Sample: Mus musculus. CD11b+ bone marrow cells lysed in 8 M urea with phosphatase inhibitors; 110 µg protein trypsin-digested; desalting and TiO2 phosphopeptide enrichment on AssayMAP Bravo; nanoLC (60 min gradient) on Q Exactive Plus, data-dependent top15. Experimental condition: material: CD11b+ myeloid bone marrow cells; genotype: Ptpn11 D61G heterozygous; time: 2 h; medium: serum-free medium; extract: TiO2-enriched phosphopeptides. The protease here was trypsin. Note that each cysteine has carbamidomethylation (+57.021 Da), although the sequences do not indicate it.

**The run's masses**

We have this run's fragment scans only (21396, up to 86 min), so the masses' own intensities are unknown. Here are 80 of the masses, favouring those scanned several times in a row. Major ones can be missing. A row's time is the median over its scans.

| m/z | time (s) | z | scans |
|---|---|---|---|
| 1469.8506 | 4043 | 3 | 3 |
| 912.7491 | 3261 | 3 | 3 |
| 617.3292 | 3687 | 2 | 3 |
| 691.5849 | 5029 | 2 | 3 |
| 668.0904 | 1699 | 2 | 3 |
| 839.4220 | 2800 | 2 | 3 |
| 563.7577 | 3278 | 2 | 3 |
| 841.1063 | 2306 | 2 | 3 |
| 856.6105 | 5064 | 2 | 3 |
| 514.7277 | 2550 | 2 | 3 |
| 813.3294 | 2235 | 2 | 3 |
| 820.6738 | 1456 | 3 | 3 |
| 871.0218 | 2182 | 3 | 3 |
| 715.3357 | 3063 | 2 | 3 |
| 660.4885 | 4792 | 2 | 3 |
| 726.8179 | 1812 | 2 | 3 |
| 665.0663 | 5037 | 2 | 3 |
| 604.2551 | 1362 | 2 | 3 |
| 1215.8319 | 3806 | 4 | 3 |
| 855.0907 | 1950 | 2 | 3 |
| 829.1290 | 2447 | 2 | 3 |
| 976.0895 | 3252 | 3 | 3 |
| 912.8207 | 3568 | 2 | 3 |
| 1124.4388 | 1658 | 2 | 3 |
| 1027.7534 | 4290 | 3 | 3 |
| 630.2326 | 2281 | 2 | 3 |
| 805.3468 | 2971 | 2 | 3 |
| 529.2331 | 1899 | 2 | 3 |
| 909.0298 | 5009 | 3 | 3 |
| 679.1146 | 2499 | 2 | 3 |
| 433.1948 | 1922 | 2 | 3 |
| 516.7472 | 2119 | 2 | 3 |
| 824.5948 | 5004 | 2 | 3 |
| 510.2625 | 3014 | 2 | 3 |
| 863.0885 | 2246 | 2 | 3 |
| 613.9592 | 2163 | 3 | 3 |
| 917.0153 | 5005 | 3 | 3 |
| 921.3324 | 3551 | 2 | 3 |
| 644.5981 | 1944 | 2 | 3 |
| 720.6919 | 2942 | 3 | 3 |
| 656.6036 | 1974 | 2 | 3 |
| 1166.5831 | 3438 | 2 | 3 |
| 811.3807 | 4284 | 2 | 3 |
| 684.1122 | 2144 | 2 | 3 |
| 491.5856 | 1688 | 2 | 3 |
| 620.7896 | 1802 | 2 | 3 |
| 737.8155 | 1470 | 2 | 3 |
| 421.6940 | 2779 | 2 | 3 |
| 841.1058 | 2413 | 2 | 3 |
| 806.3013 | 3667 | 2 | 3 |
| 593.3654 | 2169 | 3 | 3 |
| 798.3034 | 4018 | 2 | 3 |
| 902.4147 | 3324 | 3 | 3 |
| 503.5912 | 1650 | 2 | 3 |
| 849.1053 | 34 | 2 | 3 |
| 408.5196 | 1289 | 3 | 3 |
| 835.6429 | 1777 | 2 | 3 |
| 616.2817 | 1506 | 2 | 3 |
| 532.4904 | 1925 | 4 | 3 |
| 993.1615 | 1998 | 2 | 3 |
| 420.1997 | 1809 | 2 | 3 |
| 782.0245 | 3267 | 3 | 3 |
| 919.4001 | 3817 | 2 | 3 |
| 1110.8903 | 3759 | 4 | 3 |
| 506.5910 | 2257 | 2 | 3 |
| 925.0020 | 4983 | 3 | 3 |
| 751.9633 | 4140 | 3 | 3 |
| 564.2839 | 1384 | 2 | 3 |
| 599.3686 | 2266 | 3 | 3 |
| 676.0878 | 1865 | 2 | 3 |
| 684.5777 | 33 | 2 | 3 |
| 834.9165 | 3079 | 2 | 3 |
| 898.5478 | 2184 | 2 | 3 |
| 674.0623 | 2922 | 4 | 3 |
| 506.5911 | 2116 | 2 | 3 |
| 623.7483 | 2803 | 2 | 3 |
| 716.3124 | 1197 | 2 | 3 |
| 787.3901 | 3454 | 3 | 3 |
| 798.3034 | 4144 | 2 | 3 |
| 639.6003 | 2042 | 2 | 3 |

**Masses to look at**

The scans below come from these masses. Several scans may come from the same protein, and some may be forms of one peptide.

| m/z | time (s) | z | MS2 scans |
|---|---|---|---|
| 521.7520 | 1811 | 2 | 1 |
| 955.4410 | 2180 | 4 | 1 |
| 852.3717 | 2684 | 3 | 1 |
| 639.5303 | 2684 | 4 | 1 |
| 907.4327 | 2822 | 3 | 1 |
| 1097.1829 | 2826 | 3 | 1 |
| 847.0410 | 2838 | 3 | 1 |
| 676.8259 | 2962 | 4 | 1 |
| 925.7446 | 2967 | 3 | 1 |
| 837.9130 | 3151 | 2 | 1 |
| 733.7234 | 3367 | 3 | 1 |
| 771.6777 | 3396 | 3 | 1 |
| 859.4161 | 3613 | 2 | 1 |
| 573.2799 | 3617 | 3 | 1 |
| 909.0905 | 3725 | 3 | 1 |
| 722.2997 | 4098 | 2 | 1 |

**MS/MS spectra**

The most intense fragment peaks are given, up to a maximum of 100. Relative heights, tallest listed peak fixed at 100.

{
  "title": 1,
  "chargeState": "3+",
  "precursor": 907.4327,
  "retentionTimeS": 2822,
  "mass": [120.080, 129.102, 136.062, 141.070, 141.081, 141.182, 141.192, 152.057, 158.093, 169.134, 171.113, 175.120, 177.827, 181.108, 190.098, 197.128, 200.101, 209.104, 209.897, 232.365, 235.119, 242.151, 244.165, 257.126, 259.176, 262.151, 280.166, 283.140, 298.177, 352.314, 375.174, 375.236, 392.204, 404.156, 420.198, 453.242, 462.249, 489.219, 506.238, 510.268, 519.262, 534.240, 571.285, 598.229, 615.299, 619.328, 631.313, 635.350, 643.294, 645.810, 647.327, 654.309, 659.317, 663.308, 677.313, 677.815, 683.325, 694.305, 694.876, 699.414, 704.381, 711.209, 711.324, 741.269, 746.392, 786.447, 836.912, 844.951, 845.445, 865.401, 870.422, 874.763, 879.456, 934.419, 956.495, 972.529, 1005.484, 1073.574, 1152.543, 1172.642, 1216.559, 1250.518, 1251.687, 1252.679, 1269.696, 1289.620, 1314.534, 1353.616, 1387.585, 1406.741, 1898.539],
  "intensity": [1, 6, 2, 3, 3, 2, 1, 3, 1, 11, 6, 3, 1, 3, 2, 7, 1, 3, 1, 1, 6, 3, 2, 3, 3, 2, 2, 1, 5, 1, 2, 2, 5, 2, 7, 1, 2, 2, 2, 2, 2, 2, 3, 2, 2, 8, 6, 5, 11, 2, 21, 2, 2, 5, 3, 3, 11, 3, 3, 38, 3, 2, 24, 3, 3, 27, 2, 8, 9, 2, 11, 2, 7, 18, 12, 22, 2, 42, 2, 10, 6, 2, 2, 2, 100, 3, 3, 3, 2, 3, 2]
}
Rank 1: IGAQM(+15.99)GHPGS(+79.97)PNAHPVTWSPGGIISR (confidence 99%)
Annotation:
m/z 158.093: y1-NH3
m/z 169.134: internal PV-CO
m/z 171.113: b2
m/z 175.120: y1
m/z 181.108: internal AH-CO
m/z 197.128: internal PV
m/z 200.101: internal AQ
m/z 209.104: internal AH
m/z 235.119: internal HP
m/z 242.151: b3
m/z 257.126: internal GAQ
m/z 262.151: y2
m/z 280.166: internal PVT-H2O
m/z 283.140: internal PNA
m/z 298.177: internal PVT
m/z 375.236: y3
m/z 420.198: internal PNAH
m/z 510.268: b6-CH4SO
m/z 571.285: internal PVTWS
m/z 635.350: y12 2+
m/z 647.327: b7-CH4SO
m/z 677.313: b14-H3PO4 2+
m/z 677.815: b14-H3PO4 2+ M+1
m/z 683.325: a7
m/z 694.305: b7-NH3
m/z 694.876: y13-H2O 2+
m/z 699.414: y7
m/z 711.324: b7
m/z 786.447: y8
m/z 844.951: y16 2+
m/z 845.445: y16 2+ M+1
m/z 865.401: b9
m/z 879.456: y17-H3PO4 2+
m/z 934.419: b10-H3PO4
m/z 956.495: y19-H3PO4 2+
m/z 972.529: y9
m/z 1005.484: y19 2+
m/z 1073.574: y10
m/z 1172.642: y11
m/z 1216.559: b13-H3PO4
m/z 1251.687: y12-H2O
m/z 1252.679: y12-NH3
m/z 1269.696: y12
m/z 1314.534: b13
m/z 1353.616: b14-H3PO4
m/z 1387.585: b14-CH4SO
m/z 1406.741: y13

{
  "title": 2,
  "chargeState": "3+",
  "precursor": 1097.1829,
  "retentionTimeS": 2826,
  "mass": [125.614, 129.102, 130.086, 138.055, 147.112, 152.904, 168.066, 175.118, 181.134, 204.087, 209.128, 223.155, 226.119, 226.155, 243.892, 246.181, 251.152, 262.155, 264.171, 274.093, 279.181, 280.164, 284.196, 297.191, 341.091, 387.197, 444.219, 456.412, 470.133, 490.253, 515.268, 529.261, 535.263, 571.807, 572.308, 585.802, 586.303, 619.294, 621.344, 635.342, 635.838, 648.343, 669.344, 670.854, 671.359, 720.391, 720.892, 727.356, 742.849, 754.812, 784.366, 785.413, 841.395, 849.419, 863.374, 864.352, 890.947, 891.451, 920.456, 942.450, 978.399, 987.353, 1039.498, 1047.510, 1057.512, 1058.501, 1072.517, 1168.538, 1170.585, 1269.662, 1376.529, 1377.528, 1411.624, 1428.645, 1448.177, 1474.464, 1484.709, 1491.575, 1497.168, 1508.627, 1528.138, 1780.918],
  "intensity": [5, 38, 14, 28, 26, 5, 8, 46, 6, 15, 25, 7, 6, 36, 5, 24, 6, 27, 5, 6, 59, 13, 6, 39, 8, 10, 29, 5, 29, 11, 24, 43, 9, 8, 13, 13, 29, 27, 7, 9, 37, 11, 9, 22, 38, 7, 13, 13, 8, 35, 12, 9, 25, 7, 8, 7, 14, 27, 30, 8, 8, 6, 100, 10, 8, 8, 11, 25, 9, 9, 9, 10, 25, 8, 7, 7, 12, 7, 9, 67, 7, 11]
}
Rank 1: KPAPPQGSRPESTVSFNPY(+79.97)EPTGGPWGPDR as its M+1 isotope (confidence 85%)
Annotation:
m/z 175.118: y1
m/z 209.128: b2-NH3
m/z 226.155: b2
m/z 279.181: b3-H2O
m/z 280.164: b3-NH3
m/z 297.191: b3
m/z 387.197: y3
m/z 444.219: y4
m/z 470.133: internal PY(+79.97)E
m/z 727.356: y6
m/z 754.812: y13 2+
m/z 784.366: y7
m/z 841.395: y8
m/z 890.947: b17 2+
m/z 891.451: b17 2+ M+1
m/z 942.450: y9
m/z 1039.498: y10
m/z 1168.538: y11
m/z 1491.575: y13-NH3
m/z 1508.627: y13
m/z 1780.918: b17

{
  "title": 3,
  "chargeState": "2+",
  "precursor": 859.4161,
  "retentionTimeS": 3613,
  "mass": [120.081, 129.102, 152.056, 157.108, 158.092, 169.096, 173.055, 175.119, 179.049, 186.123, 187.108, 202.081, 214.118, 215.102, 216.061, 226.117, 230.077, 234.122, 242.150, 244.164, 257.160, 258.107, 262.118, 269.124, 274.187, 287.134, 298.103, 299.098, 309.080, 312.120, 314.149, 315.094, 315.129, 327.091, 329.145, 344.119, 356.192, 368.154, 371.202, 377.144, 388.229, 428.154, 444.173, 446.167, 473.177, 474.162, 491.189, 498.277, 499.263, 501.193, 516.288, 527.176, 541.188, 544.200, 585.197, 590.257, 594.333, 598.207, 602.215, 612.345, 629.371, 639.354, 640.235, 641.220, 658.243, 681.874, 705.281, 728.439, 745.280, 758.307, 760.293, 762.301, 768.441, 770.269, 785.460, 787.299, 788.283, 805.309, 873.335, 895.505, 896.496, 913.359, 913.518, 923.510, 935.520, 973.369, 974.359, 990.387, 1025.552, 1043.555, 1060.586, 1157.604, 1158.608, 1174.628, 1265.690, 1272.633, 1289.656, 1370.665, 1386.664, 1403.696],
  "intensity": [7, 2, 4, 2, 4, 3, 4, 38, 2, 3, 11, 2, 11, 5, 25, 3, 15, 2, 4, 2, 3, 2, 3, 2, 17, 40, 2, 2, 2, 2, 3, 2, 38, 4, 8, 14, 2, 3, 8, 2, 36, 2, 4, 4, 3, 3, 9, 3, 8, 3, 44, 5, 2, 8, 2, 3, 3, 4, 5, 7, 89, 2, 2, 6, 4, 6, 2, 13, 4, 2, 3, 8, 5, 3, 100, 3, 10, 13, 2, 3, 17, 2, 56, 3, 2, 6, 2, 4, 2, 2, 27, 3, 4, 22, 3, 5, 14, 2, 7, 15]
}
Rank 1: (+43.01)-GDVNDNFQGVLQNVR (confidence 70%)
Annotation:
m/z 120.081: Imm-F
m/z 157.108: y1-H2O
m/z 158.092: y1-NH3
m/z 175.119: y1
m/z 186.123: internal VN-CO
m/z 187.108: internal DV-CO
m/z 202.081: internal ND-CO
m/z 214.118: internal VN
m/z 215.102: internal DV
m/z 216.061: b2
m/z 230.077: internal ND
m/z 234.122: internal NF-CO
m/z 242.150: internal LQ
m/z 257.160: y2-NH3
m/z 262.118: internal NF
m/z 274.187: y2
m/z 287.134: a3
m/z 315.129: b3
m/z 329.145: internal DVN
m/z 344.119: internal NDN
m/z 356.192: internal LQN
m/z 371.202: y3-NH3
m/z 377.144: internal DNF
m/z 388.229: y3
m/z 444.173: internal DVND
m/z 491.189: internal NDNF
m/z 498.277: y4-H2O
m/z 499.263: y4-NH3
m/z 516.288: y4
m/z 527.176: b5-NH3
m/z 544.200: b5
m/z 612.345: y5-NH3
m/z 629.371: y5
m/z 640.235: b6-H2O
m/z 641.220: b6-NH3
m/z 658.243: b6
m/z 728.439: y6
m/z 768.441: y7-NH3
m/z 785.460: y7
m/z 787.299: b7-H2O
m/z 788.283: b7-NH3
m/z 805.309: b7
m/z 896.496: y8-NH3
m/z 913.518: y8
m/z 973.369: b9-NH3
m/z 990.387: b9
m/z 1043.555: y9-NH3
m/z 1060.586: y9
m/z 1157.604: y10-NH3
m/z 1158.608: y10-NH3 M+1
m/z 1174.628: y10
m/z 1272.633: y11-NH3
m/z 1289.656: y11
m/z 1386.664: y12-NH3
m/z 1403.696: y12

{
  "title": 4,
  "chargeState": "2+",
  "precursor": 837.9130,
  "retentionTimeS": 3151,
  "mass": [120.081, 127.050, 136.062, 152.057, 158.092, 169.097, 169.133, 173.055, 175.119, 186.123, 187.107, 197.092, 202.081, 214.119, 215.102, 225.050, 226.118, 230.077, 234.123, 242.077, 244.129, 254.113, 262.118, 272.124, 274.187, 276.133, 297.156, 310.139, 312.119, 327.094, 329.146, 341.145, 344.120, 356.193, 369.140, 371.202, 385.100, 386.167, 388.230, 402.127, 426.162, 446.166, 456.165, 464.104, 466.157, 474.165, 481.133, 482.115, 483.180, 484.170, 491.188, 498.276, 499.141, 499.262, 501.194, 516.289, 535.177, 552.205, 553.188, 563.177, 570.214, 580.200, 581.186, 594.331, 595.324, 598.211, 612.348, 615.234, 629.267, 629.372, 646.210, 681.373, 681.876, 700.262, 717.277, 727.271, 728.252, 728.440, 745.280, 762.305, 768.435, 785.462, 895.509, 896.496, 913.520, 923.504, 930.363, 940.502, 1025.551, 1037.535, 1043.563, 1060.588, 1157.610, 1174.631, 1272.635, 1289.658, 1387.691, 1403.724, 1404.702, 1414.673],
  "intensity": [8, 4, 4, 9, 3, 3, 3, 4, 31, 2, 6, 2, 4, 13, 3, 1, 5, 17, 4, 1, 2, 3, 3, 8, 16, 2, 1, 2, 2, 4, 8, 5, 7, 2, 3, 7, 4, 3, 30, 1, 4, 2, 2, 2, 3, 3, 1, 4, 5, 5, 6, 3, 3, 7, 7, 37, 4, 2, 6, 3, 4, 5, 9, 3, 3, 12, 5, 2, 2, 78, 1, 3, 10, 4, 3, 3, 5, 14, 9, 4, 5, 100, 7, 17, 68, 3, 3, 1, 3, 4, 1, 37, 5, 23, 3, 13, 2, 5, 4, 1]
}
Rank 1: GDVNDNFQGVLQNVR (confidence 99%)
Annotation:
m/z 120.081: Imm-F
m/z 158.092: y1-NH3
m/z 173.055: b2
m/z 175.119: y1
m/z 186.123: internal VN-CO
m/z 187.107: internal DV-CO
m/z 202.081: internal ND-CO
m/z 214.119: internal VN
m/z 215.102: internal DV
m/z 230.077: internal ND
m/z 234.123: internal NF-CO
m/z 244.129: a3
m/z 254.113: b3-H2O
m/z 262.118: internal NF
m/z 272.124: b3
m/z 274.187: y2
m/z 276.133: internal FQ
m/z 329.146: internal DVN
m/z 344.120: internal NDN
m/z 356.193: internal LQN
m/z 369.140: b4-NH3
m/z 371.202: y3-NH3
m/z 386.167: b4
m/z 388.230: y3
m/z 483.180: b5-H2O
m/z 484.170: b5-NH3
m/z 491.188: internal NDNF
m/z 498.276: y4-H2O
m/z 499.262: y4-NH3
m/z 501.194: b5
m/z 516.289: y4
m/z 598.211: b6-NH3
m/z 612.348: y5-NH3
m/z 615.234: b6
m/z 629.372: y5
m/z 728.440: y6
m/z 745.280: b7-NH3
m/z 762.305: b7
m/z 768.435: y7-NH3
m/z 785.462: y7
m/z 896.496: y8-NH3
m/z 913.520: y8
m/z 930.363: b9-NH3
m/z 1043.563: y9-NH3
m/z 1060.588: y9
m/z 1157.610: y10-NH3
m/z 1174.631: y10
m/z 1272.635: y11-NH3
m/z 1289.658: y11

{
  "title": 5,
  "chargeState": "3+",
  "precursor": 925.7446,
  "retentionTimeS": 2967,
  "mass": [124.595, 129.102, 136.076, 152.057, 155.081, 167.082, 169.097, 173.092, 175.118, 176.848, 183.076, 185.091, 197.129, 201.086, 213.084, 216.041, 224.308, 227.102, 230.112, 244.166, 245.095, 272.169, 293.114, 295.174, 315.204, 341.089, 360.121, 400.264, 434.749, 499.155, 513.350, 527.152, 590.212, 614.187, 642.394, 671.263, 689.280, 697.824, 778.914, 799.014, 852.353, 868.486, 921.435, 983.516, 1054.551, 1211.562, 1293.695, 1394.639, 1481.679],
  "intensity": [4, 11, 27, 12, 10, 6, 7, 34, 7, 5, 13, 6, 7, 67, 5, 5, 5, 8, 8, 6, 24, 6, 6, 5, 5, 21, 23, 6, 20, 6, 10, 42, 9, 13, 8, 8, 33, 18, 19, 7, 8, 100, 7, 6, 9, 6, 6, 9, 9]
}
Rank 1: EALPM(+15.99)DTEVYESPY(+79.97)ADPEEIRPK (confidence 85%)
Annotation:
m/z 129.102: y1-H2O
m/z 136.076: Imm-Y
m/z 167.082: internal SP-H2O
m/z 173.092: a2
m/z 183.076: b2-H2O
m/z 185.091: internal SP
m/z 201.086: b2
m/z 216.041: Imm-Y(ph)
m/z 227.102: internal PE
m/z 244.166: y2
m/z 245.095: internal PM(+15.99)
m/z 293.114: internal YE
m/z 341.089: internal PY(+79.97)
m/z 360.121: internal PM(+15.99)D
m/z 400.264: y3
m/z 434.749: y7 2+
m/z 499.155: internal SPY(+79.97)A
m/z 513.350: y4
m/z 527.152: internal PY(+79.97)AD
m/z 590.212: internal PM(+15.99)DTE
m/z 642.394: y5
m/z 689.280: internal PM(+15.99)DTEV
m/z 697.824: y11 2+
m/z 868.486: y7
m/z 983.516: y8
m/z 1054.551: y9
m/z 1394.639: y11
m/z 1481.679: y12

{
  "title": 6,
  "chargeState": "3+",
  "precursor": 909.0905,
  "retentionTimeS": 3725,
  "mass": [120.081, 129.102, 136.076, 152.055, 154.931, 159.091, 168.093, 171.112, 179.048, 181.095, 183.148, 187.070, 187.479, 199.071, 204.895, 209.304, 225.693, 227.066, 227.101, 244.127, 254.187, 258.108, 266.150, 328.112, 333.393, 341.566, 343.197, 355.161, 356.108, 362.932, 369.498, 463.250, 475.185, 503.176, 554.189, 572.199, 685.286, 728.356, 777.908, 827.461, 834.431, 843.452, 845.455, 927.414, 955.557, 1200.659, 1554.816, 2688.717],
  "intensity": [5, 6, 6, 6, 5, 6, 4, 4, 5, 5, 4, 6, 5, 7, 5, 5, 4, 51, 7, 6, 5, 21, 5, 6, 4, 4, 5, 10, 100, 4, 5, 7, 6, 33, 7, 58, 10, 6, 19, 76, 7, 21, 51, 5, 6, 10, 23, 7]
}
Rank 1: (+42.01)-S(+79.97)DEFSLADALPEQSSAKPPAVTNTK (confidence 90%)
Annotation:
m/z 120.081: Imm-F
m/z 129.102: y1-H2O
m/z 171.112: internal AV
m/z 187.070: internal AD
m/z 227.066: b2-H3PO4
m/z 227.101: internal PE
m/z 258.108: internal EQ
m/z 266.150: internal PPA
m/z 355.161: internal PEQ
m/z 356.108: b3-H3PO4
m/z 463.250: y4
m/z 503.176: b4-H3PO4
m/z 777.908: y15 2+
m/z 827.461: y8
m/z 955.557: y9
m/z 1200.659: y12
m/z 1554.816: y15

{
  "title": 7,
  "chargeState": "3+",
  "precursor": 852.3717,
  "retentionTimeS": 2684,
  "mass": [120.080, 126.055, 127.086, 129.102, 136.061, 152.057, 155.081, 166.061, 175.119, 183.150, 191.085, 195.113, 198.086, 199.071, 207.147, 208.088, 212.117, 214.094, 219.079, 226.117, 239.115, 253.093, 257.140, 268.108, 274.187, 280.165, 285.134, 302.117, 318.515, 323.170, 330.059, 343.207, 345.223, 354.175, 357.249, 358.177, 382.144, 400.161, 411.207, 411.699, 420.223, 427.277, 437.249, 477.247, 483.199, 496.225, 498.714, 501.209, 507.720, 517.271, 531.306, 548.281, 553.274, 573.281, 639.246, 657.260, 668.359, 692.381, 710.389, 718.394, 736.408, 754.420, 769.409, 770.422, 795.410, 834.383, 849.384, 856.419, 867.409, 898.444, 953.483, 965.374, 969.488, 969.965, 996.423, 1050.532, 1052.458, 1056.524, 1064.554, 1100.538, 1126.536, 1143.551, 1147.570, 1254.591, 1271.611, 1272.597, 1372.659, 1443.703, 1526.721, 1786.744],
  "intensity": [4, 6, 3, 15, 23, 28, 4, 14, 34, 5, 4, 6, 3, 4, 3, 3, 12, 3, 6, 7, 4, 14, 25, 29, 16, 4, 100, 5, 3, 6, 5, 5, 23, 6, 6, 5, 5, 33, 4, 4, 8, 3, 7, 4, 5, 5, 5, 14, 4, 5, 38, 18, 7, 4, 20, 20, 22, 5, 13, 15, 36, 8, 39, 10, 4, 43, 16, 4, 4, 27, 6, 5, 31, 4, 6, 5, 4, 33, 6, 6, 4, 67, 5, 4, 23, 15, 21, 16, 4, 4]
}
Rank 1: FHDTSS(+79.97)PLM(+15.99)ATQSSAETHWAVR (confidence 70%) / FHDTS(+79.97)SPLM(+15.99)ATQSSAETHWAVR (confidence 25%)
Annotation, assuming the first:
m/z 120.080: Imm-F
m/z 175.119: y1
m/z 191.085: internal M(+15.99)A-CO
m/z 219.079: internal M(+15.99)A
m/z 239.115: internal TH
m/z 253.093: internal HD
m/z 257.140: a2
m/z 274.187: y2
m/z 285.134: b2
m/z 345.223: y3
m/z 358.177: internal PLM(+15.99)
m/z 400.161: b3
m/z 501.209: b4
m/z 507.720: b9-H3PO4 2+
m/z 531.306: y4
m/z 657.260: b6-H3PO4
m/z 668.359: y5
m/z 769.409: y6
m/z 898.444: y7
m/z 965.374: b8
m/z 969.488: y8
m/z 1056.524: y9
m/z 1126.536: y10-NH3
m/z 1143.551: y10
m/z 1254.591: y11-NH3
m/z 1271.611: y11
m/z 1372.659: y12
m/z 1443.703: y13

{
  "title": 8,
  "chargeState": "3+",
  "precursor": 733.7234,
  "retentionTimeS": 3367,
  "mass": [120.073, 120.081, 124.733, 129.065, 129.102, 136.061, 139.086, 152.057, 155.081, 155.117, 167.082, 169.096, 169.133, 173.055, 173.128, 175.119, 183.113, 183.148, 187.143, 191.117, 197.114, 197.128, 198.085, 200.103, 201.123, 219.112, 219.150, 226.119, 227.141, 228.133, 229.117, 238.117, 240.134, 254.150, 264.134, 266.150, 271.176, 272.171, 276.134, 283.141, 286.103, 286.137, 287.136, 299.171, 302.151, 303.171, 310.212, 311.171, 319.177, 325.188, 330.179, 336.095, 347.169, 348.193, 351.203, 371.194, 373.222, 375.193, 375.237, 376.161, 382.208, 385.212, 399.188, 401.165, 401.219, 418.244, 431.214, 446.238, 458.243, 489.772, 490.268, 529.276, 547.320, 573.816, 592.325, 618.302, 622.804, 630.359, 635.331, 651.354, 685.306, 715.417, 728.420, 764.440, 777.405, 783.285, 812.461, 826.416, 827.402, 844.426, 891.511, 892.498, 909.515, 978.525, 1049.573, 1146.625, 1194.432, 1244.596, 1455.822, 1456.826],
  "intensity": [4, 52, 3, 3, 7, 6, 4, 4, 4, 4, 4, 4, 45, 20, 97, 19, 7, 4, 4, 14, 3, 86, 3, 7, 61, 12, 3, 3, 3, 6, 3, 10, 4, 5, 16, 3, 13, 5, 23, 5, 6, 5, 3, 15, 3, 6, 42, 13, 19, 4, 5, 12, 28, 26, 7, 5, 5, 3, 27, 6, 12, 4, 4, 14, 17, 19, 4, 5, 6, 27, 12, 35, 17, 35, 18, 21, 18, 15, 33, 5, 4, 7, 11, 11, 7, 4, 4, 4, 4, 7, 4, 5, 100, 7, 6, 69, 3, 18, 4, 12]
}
Rank 1: TVFAGAVPVLPAS(+79.97)PPPKDSLR (confidence 99%)
Annotation:
m/z 120.081: Imm-F
m/z 129.065: internal AG
m/z 169.096: internal PA
m/z 169.133: internal VP-CO
m/z 173.128: a2
m/z 175.119: y1
m/z 183.113: b2-H2O
m/z 191.117: internal FA-CO
m/z 197.128: internal VP
m/z 200.103: internal AGA
m/z 201.123: b2
m/z 219.112: internal FA
m/z 228.133: internal GAV
m/z 271.176: y2-NH3
m/z 276.134: internal FAG
m/z 299.171: internal AGAV
m/z 310.212: internal PVL
m/z 325.188: internal GAVP
m/z 330.179: b3-H2O
m/z 336.095: internal PAS(+79.97)
m/z 347.169: internal FAGA
m/z 348.193: b3
m/z 375.237: y3
m/z 401.219: b4-H2O
m/z 458.243: b5-H2O
m/z 489.772: y9-H3PO4 2+
m/z 490.268: y4
m/z 529.276: b6-H2O
m/z 573.816: y11-H3PO4 2+
m/z 622.804: y11 2+
m/z 630.359: y12-H3PO4 2+
m/z 715.417: y6
m/z 728.420: y14-H3PO4 2+
m/z 777.405: y14 2+
m/z 812.461: y7
m/z 891.511: y8-H2O
m/z 892.498: y8-NH3
m/z 909.515: y8
m/z 978.525: y9-H3PO4
m/z 1049.573: y20 2+
m/z 1146.625: y11-H3PO4
m/z 1244.596: y11
m/z 1455.822: y14-H3PO4

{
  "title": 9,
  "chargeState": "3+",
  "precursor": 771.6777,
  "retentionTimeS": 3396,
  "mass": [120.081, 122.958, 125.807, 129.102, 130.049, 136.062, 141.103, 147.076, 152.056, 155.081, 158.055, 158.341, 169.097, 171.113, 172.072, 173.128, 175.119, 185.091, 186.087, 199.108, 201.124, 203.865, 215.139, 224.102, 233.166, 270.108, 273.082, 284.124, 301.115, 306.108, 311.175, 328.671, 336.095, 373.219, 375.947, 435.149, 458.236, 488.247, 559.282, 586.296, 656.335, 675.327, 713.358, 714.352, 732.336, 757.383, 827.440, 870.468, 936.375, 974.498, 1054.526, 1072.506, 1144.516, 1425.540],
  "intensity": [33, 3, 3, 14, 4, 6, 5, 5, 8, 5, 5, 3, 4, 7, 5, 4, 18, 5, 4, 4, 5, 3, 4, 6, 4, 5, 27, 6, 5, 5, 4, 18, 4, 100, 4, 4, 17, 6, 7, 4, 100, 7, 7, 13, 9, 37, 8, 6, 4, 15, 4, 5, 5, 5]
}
Rank 1: APS(+79.97)PGPWGPEGGADSLTPADPTR (confidence 95%) / APSPGPWGPEGGADS(+79.97)LTPADPTR (confidence 5%)
Annotation, assuming the first:
m/z 141.103: a2
m/z 155.081: internal PG
m/z 169.097: b2
m/z 171.113: internal TP-CO
m/z 173.128: internal SL-CO
m/z 175.119: y1
m/z 186.087: internal GGA
m/z 199.108: internal TP
m/z 201.124: internal SL
m/z 215.139: internal LT
m/z 284.124: internal GPE
m/z 301.115: internal GGAD
m/z 328.671: y6 2+
m/z 336.095: b3
m/z 373.219: y3
m/z 488.247: y4
m/z 559.282: y5
m/z 656.335: y6
m/z 675.327: b7-H3PO4
m/z 757.383: y7
m/z 870.468: y8
m/z 1425.540: b15-H2O

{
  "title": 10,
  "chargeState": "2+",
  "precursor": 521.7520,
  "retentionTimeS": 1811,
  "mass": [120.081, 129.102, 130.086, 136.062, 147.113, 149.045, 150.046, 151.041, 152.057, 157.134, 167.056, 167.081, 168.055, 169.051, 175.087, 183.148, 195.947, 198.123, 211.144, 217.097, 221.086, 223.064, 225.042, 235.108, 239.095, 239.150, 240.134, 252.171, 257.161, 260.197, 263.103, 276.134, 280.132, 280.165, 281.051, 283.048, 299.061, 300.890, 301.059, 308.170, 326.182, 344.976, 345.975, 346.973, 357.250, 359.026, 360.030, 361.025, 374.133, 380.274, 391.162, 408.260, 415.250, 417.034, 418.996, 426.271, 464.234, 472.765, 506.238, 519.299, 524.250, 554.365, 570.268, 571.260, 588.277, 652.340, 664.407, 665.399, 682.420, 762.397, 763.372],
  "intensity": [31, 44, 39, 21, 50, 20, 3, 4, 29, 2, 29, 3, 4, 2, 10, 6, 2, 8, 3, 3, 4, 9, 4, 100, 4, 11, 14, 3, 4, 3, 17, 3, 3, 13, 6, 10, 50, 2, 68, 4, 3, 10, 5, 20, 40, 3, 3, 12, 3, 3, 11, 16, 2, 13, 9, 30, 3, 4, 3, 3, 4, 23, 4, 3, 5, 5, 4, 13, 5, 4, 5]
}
Rank 1: DFQKS(+79.97)PIK (confidence 99%)
Annotation:
m/z 120.081: Imm-F
m/z 129.102: y1-H2O
m/z 130.086: y1-NH3
m/z 147.113: y1
m/z 183.148: internal PI-CO
m/z 211.144: internal PI
m/z 235.108: a2
m/z 257.161: internal QK
m/z 260.197: y2
m/z 263.103: b2
m/z 276.134: internal FQ
m/z 357.250: y3
m/z 374.133: b3-NH3
m/z 391.162: b3
m/z 415.250: y7-H3PO4 2+
m/z 426.271: y4-H3PO4
m/z 464.234: y7 2+
m/z 472.765: precursor-H3PO4 2+
m/z 506.238: y4-H2O
m/z 524.250: y4
m/z 554.365: y5-H3PO4
m/z 588.277: b5-H3PO4
m/z 652.340: y5
m/z 682.420: y6-H3PO4
m/z 762.397: y6-H2O
m/z 763.372: y6-NH3

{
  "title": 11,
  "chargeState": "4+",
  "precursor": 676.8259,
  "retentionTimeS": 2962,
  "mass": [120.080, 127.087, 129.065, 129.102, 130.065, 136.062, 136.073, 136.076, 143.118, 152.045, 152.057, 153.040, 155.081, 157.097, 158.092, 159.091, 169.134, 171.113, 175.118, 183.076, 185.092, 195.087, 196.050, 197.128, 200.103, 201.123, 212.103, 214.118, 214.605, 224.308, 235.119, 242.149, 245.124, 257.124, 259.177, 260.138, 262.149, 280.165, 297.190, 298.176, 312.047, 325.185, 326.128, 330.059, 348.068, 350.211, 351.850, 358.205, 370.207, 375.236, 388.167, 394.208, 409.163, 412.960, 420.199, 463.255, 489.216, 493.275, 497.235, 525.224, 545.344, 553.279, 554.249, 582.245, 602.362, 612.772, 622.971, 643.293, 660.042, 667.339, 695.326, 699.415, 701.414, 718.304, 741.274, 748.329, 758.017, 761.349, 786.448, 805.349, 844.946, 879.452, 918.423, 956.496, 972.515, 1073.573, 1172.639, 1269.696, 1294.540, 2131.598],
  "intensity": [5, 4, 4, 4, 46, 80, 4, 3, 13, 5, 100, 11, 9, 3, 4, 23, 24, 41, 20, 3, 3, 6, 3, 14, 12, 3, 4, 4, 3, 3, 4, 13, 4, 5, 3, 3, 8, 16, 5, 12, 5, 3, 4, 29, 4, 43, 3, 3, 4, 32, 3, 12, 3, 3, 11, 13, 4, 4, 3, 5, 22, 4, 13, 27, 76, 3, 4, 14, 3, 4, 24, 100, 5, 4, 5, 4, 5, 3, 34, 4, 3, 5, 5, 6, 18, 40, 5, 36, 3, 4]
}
Against scan 1, this peptide measures about 16.00 Da lighter. Shared peaks include scan 1's y3, y7, y8, y9, y10, y11, y12 and y16 2+. Moved by the same mass: that scan's b7 to 695.326.
Rank 1: IGAQMGHPGS(+79.97)PNAHPVTWSPGGIISR (confidence 99%)
Annotation:
m/z 127.087: internal PG-CO
m/z 129.065: internal GA
m/z 143.118: a2
m/z 155.081: internal PG
m/z 157.097: internal SP-CO
m/z 158.092: y1-NH3
m/z 159.091: Imm-W
m/z 169.134: internal PV-CO
m/z 171.113: b2
m/z 175.118: y1
m/z 185.092: internal SP
m/z 195.087: internal GH
m/z 197.128: internal PV
m/z 200.103: internal AQ
m/z 201.123: internal VT
m/z 212.103: internal PN
m/z 235.119: internal HP
m/z 242.149: b3
m/z 245.124: y2-NH3
m/z 257.124: internal GAQ
m/z 262.149: y2
m/z 280.165: internal PVT-H2O
m/z 298.176: internal PVT
m/z 325.185: internal PGGI
m/z 326.128: internal MGH
m/z 350.211: y7 2+
m/z 358.205: y3-NH3
m/z 370.207: b4
m/z 375.236: y3
m/z 388.167: internal GAQM
m/z 420.199: internal PNAH
m/z 493.275: y14 3+
m/z 545.344: y5
m/z 602.362: y6
m/z 667.339: a7
m/z 695.326: b7
m/z 699.415: y7
m/z 718.304: b14 2+
m/z 786.448: y8
m/z 844.946: y16 2+
m/z 879.452: y17-H3PO4 2+
m/z 918.423: b10-H3PO4
m/z 956.496: y19-H3PO4 2+
m/z 972.515: y9
m/z 1073.573: y10
m/z 1172.639: y11
m/z 1269.696: y12

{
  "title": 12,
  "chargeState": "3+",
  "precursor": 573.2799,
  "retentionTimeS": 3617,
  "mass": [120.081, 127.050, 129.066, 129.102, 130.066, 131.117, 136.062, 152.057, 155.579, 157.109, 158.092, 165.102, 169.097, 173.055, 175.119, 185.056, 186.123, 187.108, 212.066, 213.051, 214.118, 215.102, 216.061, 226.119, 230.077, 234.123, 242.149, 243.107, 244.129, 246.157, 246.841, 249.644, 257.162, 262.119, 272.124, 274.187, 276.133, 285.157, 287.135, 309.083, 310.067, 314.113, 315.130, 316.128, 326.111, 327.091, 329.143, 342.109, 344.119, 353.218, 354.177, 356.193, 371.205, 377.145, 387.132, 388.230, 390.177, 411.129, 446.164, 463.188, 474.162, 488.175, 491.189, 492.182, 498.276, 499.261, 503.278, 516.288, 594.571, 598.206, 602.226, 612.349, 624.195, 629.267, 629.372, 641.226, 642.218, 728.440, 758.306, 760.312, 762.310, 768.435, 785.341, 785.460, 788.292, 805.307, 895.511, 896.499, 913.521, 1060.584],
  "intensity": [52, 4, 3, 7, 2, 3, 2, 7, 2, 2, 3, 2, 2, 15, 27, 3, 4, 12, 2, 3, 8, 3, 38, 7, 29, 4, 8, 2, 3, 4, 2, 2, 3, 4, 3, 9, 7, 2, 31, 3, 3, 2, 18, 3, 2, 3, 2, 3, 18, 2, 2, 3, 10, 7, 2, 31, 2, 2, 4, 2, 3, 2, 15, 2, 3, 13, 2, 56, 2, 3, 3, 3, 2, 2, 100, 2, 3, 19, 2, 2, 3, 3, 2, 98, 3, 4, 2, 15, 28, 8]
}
Relative to scan 4, this peptide measures about 43.01 Da heavier. Shared peaks include scan 4's y2, y3, y4, y5, y6, y7, y8 and y9. Shifted by that mass: that scan's b2 to 216.061, b3 to 315.130, b7 to 805.307.
Rank 1: (+43.01)-GDVNDNFQGVLQNVR (confidence 85%)
Annotation:
m/z 120.081: Imm-F
m/z 157.109: y1-H2O
m/z 158.092: y1-NH3
m/z 175.119: y1
m/z 186.123: internal VN-CO
m/z 187.108: internal DV-CO
m/z 214.118: internal VN
m/z 215.102: internal DV
m/z 216.061: b2
m/z 230.077: internal ND
m/z 234.123: internal NF-CO
m/z 242.149: internal LQ
m/z 243.107: internal QN
m/z 257.162: y2-NH3
m/z 262.119: internal NF
m/z 274.187: y2
m/z 276.133: internal FQ
m/z 285.157: internal QGV
m/z 287.135: a3
m/z 315.130: b3
m/z 329.143: internal DVN
m/z 344.119: internal NDN
m/z 356.193: internal LQN
m/z 371.205: y3-NH3
m/z 377.145: internal DNF
m/z 388.230: y3
m/z 390.177: internal NFQ
m/z 491.189: internal NDNF
m/z 498.276: y4-H2O
m/z 499.261: y4-NH3
m/z 516.288: y4
m/z 612.349: y5-NH3
m/z 629.372: y5
m/z 728.440: y6
m/z 768.435: y7-NH3
m/z 785.460: y7
m/z 805.307: b7
m/z 896.499: y8-NH3
m/z 913.521: y8
m/z 1060.584: y9

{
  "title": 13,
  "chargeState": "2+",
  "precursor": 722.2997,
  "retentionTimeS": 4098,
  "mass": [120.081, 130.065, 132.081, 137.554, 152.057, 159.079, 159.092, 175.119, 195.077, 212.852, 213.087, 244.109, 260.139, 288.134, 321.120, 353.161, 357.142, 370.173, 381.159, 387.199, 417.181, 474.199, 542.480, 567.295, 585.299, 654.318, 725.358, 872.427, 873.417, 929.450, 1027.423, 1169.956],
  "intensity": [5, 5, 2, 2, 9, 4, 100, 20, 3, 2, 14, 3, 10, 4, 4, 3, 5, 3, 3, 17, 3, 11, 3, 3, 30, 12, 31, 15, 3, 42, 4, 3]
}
Rank 1: (+42.01)-STWGFAS(+79.97)PTPDR (confidence 99%)
Annotation:
m/z 120.081: Imm-F
m/z 159.092: Imm-W
m/z 175.119: y1
m/z 213.087: b2-H2O
m/z 244.109: internal WG
m/z 260.139: internal TW-CO
m/z 288.134: internal TW
m/z 370.173: y3-NH3
m/z 387.199: y3
m/z 417.181: b3
m/z 474.199: b4
m/z 567.295: y5-H2O
m/z 585.299: y5
m/z 654.318: y6-H3PO4
m/z 725.358: y7-H3PO4
m/z 872.427: y8-H3PO4
m/z 929.450: y9-H3PO4
m/z 1027.423: y9

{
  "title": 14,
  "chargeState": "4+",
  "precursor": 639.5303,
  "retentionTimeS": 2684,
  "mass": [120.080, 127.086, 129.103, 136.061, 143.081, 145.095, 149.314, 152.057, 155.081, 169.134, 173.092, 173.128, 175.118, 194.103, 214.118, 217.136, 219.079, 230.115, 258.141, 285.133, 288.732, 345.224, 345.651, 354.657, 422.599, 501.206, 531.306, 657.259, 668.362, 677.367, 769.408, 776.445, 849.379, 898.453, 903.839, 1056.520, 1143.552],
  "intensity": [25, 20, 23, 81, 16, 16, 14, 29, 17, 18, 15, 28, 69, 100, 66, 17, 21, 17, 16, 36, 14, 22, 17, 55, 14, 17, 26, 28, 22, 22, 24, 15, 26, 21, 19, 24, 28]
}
Rank 1: FHDTSS(+79.97)PLM(+15.99)ATQSSAETHWAVR (confidence 70%) / FHDTS(+79.97)SPLM(+15.99)ATQSSAETHWAVR (confidence 20%)
Annotation, assuming the first:
m/z 120.080: Imm-F
m/z 175.118: y1
m/z 285.133: b2
m/z 345.224: y3
m/z 501.206: b4
m/z 531.306: y4
m/z 657.259: b6-H3PO4
m/z 668.362: y5
m/z 769.408: y6
m/z 898.453: y7
m/z 1056.520: y9
m/z 1143.552: y10

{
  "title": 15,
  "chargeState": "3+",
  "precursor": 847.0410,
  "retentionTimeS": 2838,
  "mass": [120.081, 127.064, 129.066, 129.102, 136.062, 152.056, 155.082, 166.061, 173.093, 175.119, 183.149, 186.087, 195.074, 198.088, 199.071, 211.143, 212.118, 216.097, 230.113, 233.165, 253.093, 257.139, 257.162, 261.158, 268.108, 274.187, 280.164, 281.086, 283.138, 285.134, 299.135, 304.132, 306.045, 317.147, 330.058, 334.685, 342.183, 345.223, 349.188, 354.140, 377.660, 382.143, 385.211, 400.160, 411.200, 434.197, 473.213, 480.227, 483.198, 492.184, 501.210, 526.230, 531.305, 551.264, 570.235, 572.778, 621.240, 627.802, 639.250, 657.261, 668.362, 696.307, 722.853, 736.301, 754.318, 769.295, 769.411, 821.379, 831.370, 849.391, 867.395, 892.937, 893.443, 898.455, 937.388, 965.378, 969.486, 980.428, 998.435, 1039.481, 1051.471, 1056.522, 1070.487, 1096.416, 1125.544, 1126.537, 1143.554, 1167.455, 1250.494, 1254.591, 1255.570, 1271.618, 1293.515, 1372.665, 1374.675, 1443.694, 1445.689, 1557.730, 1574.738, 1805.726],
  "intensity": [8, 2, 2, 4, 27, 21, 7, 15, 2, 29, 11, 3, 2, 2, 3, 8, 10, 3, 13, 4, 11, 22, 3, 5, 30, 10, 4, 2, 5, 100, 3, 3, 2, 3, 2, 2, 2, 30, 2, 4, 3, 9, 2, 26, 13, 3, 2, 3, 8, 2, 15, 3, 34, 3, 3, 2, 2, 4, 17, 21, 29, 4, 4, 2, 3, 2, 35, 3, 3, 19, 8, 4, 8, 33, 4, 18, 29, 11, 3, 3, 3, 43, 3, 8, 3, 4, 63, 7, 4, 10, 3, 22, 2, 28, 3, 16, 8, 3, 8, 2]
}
Rank 1: FHDTSS(+79.97)PLMATQSSAETHWAVR (confidence 80%) / FHDTS(+79.97)SPLMATQSSAETHWAVR (confidence 20%)
Annotation, assuming the first:
m/z 120.081: Imm-F
m/z 155.082: internal AT-H2O
m/z 173.093: internal AT
m/z 175.119: y1
m/z 183.149: internal PL-CO
m/z 198.088: internal QS-H2O
m/z 211.143: internal PL
m/z 216.097: internal QS
m/z 230.113: internal TQ
m/z 253.093: internal HD
m/z 257.139: a2
m/z 257.162: y2-NH3
m/z 274.187: y2
m/z 285.134: b2
m/z 299.135: internal TQS-H2O
m/z 304.132: internal MAT
m/z 317.147: internal TQS
m/z 334.685: y5 2+
m/z 342.183: internal PLM
m/z 345.223: y3
m/z 354.140: internal HDT
m/z 377.660: b7-H3PO4 2+
m/z 385.211: y6 2+
m/z 400.160: b3
m/z 473.213: a4
m/z 483.198: b8 2+
m/z 501.210: b4
m/z 531.305: y4
m/z 570.235: b5-H2O
m/z 627.802: y11-NH3 2+
m/z 657.261: b6-H3PO4
m/z 668.362: y5
m/z 754.318: b7-H3PO4
m/z 769.411: y6
m/z 867.395: b8-H3PO4
m/z 892.937: y16 2+
m/z 893.443: y16 2+ M+1
m/z 898.455: y7
m/z 937.388: a8
m/z 965.378: b8
m/z 969.486: y8
m/z 998.435: b9-H3PO4
m/z 1056.522: y9
m/z 1070.487: y19 2+
m/z 1096.416: b9
m/z 1125.544: y10-H2O
m/z 1126.537: y10-NH3
m/z 1143.554: y10
m/z 1167.455: b10
m/z 1250.494: b11-H2O
m/z 1254.591: y11-NH3
m/z 1271.618: y11
m/z 1372.665: y12
m/z 1443.694: y13
m/z 1574.738: y14

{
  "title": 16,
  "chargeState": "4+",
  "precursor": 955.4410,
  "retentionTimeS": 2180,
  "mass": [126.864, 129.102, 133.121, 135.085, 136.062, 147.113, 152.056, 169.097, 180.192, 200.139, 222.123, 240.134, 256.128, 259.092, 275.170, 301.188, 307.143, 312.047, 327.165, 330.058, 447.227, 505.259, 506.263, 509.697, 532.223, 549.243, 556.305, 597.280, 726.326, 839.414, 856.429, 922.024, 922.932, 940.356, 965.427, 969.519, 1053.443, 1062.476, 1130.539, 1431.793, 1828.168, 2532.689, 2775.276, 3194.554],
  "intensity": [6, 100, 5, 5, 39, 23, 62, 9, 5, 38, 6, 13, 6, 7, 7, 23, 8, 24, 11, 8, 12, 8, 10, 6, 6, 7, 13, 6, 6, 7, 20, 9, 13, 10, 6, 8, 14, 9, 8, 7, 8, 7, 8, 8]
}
Rank 1: unassigned

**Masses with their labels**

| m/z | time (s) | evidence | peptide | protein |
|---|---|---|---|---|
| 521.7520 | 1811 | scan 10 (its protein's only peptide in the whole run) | DFQKS(+79.97)PIK | Uimc1 (rests on one peptide) |
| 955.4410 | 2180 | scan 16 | unknown | - |
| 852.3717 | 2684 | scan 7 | FHDTSS(+79.97)PLM(+15.99)ATQSSAETHWAVR (site uncertain) | Eps15l1 |
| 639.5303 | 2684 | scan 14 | FHDTSS(+79.97)PLM(+15.99)ATQSSAETHWAVR (site uncertain) | Eps15l1 |
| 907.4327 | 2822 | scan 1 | IGAQM(+15.99)GHPGS(+79.97)PNAHPVTWSPGGIISR | Syk |
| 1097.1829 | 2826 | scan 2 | KPAPPQGSRPESTVSFNPY(+79.97)EPTGGPWGPDR as its M+1 isotope | Syk |
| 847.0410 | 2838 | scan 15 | FHDTSS(+79.97)PLMATQSSAETHWAVR (site uncertain) | Eps15l1 |
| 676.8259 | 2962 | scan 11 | IGAQMGHPGS(+79.97)PNAHPVTWSPGGIISR | Syk |
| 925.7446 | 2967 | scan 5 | EALPM(+15.99)DTEVYESPY(+79.97)ADPEEIRPK | Syk |
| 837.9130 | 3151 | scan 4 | GDVNDNFQGVLQNVR | Thbs1 |
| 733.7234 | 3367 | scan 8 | TVFAGAVPVLPAS(+79.97)PPPKDSLR | Eps15l1 |
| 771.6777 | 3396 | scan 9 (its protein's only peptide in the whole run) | APS(+79.97)PGPWGPEGGADSLTPADPTR (site uncertain) | Fcho1 (rests on one peptide) |
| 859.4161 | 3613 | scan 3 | (+43.01)-GDVNDNFQGVLQNVR (uncertain) | Thbs1, if the peptide is right |
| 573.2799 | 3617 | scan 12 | (+43.01)-GDVNDNFQGVLQNVR | Thbs1 |
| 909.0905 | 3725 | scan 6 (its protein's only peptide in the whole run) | (+42.01)-S(+79.97)DEFSLADALPEQSSAKPPAVTNTK | Mapk1ip1l (rests on one peptide) |
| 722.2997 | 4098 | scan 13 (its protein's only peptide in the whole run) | (+42.01)-STWGFAS(+79.97)PTPDR | Khnyn (rests on one peptide) |

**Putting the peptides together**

- Scans 1, 2, 5 and 11: 3 peptides of Tyrosine-protein kinase SYK (Syk, P48025). These scans cover residues 261-286, 299-328 and 333-355 of its 629 residues.
- Scans 7, 8, 14 and 15: 2 peptides of Epidermal growth factor receptor substrate 15-like 1 (Eps15l1, Q60902). These scans cover residues 103-124 and 217-237 of its 907 residues.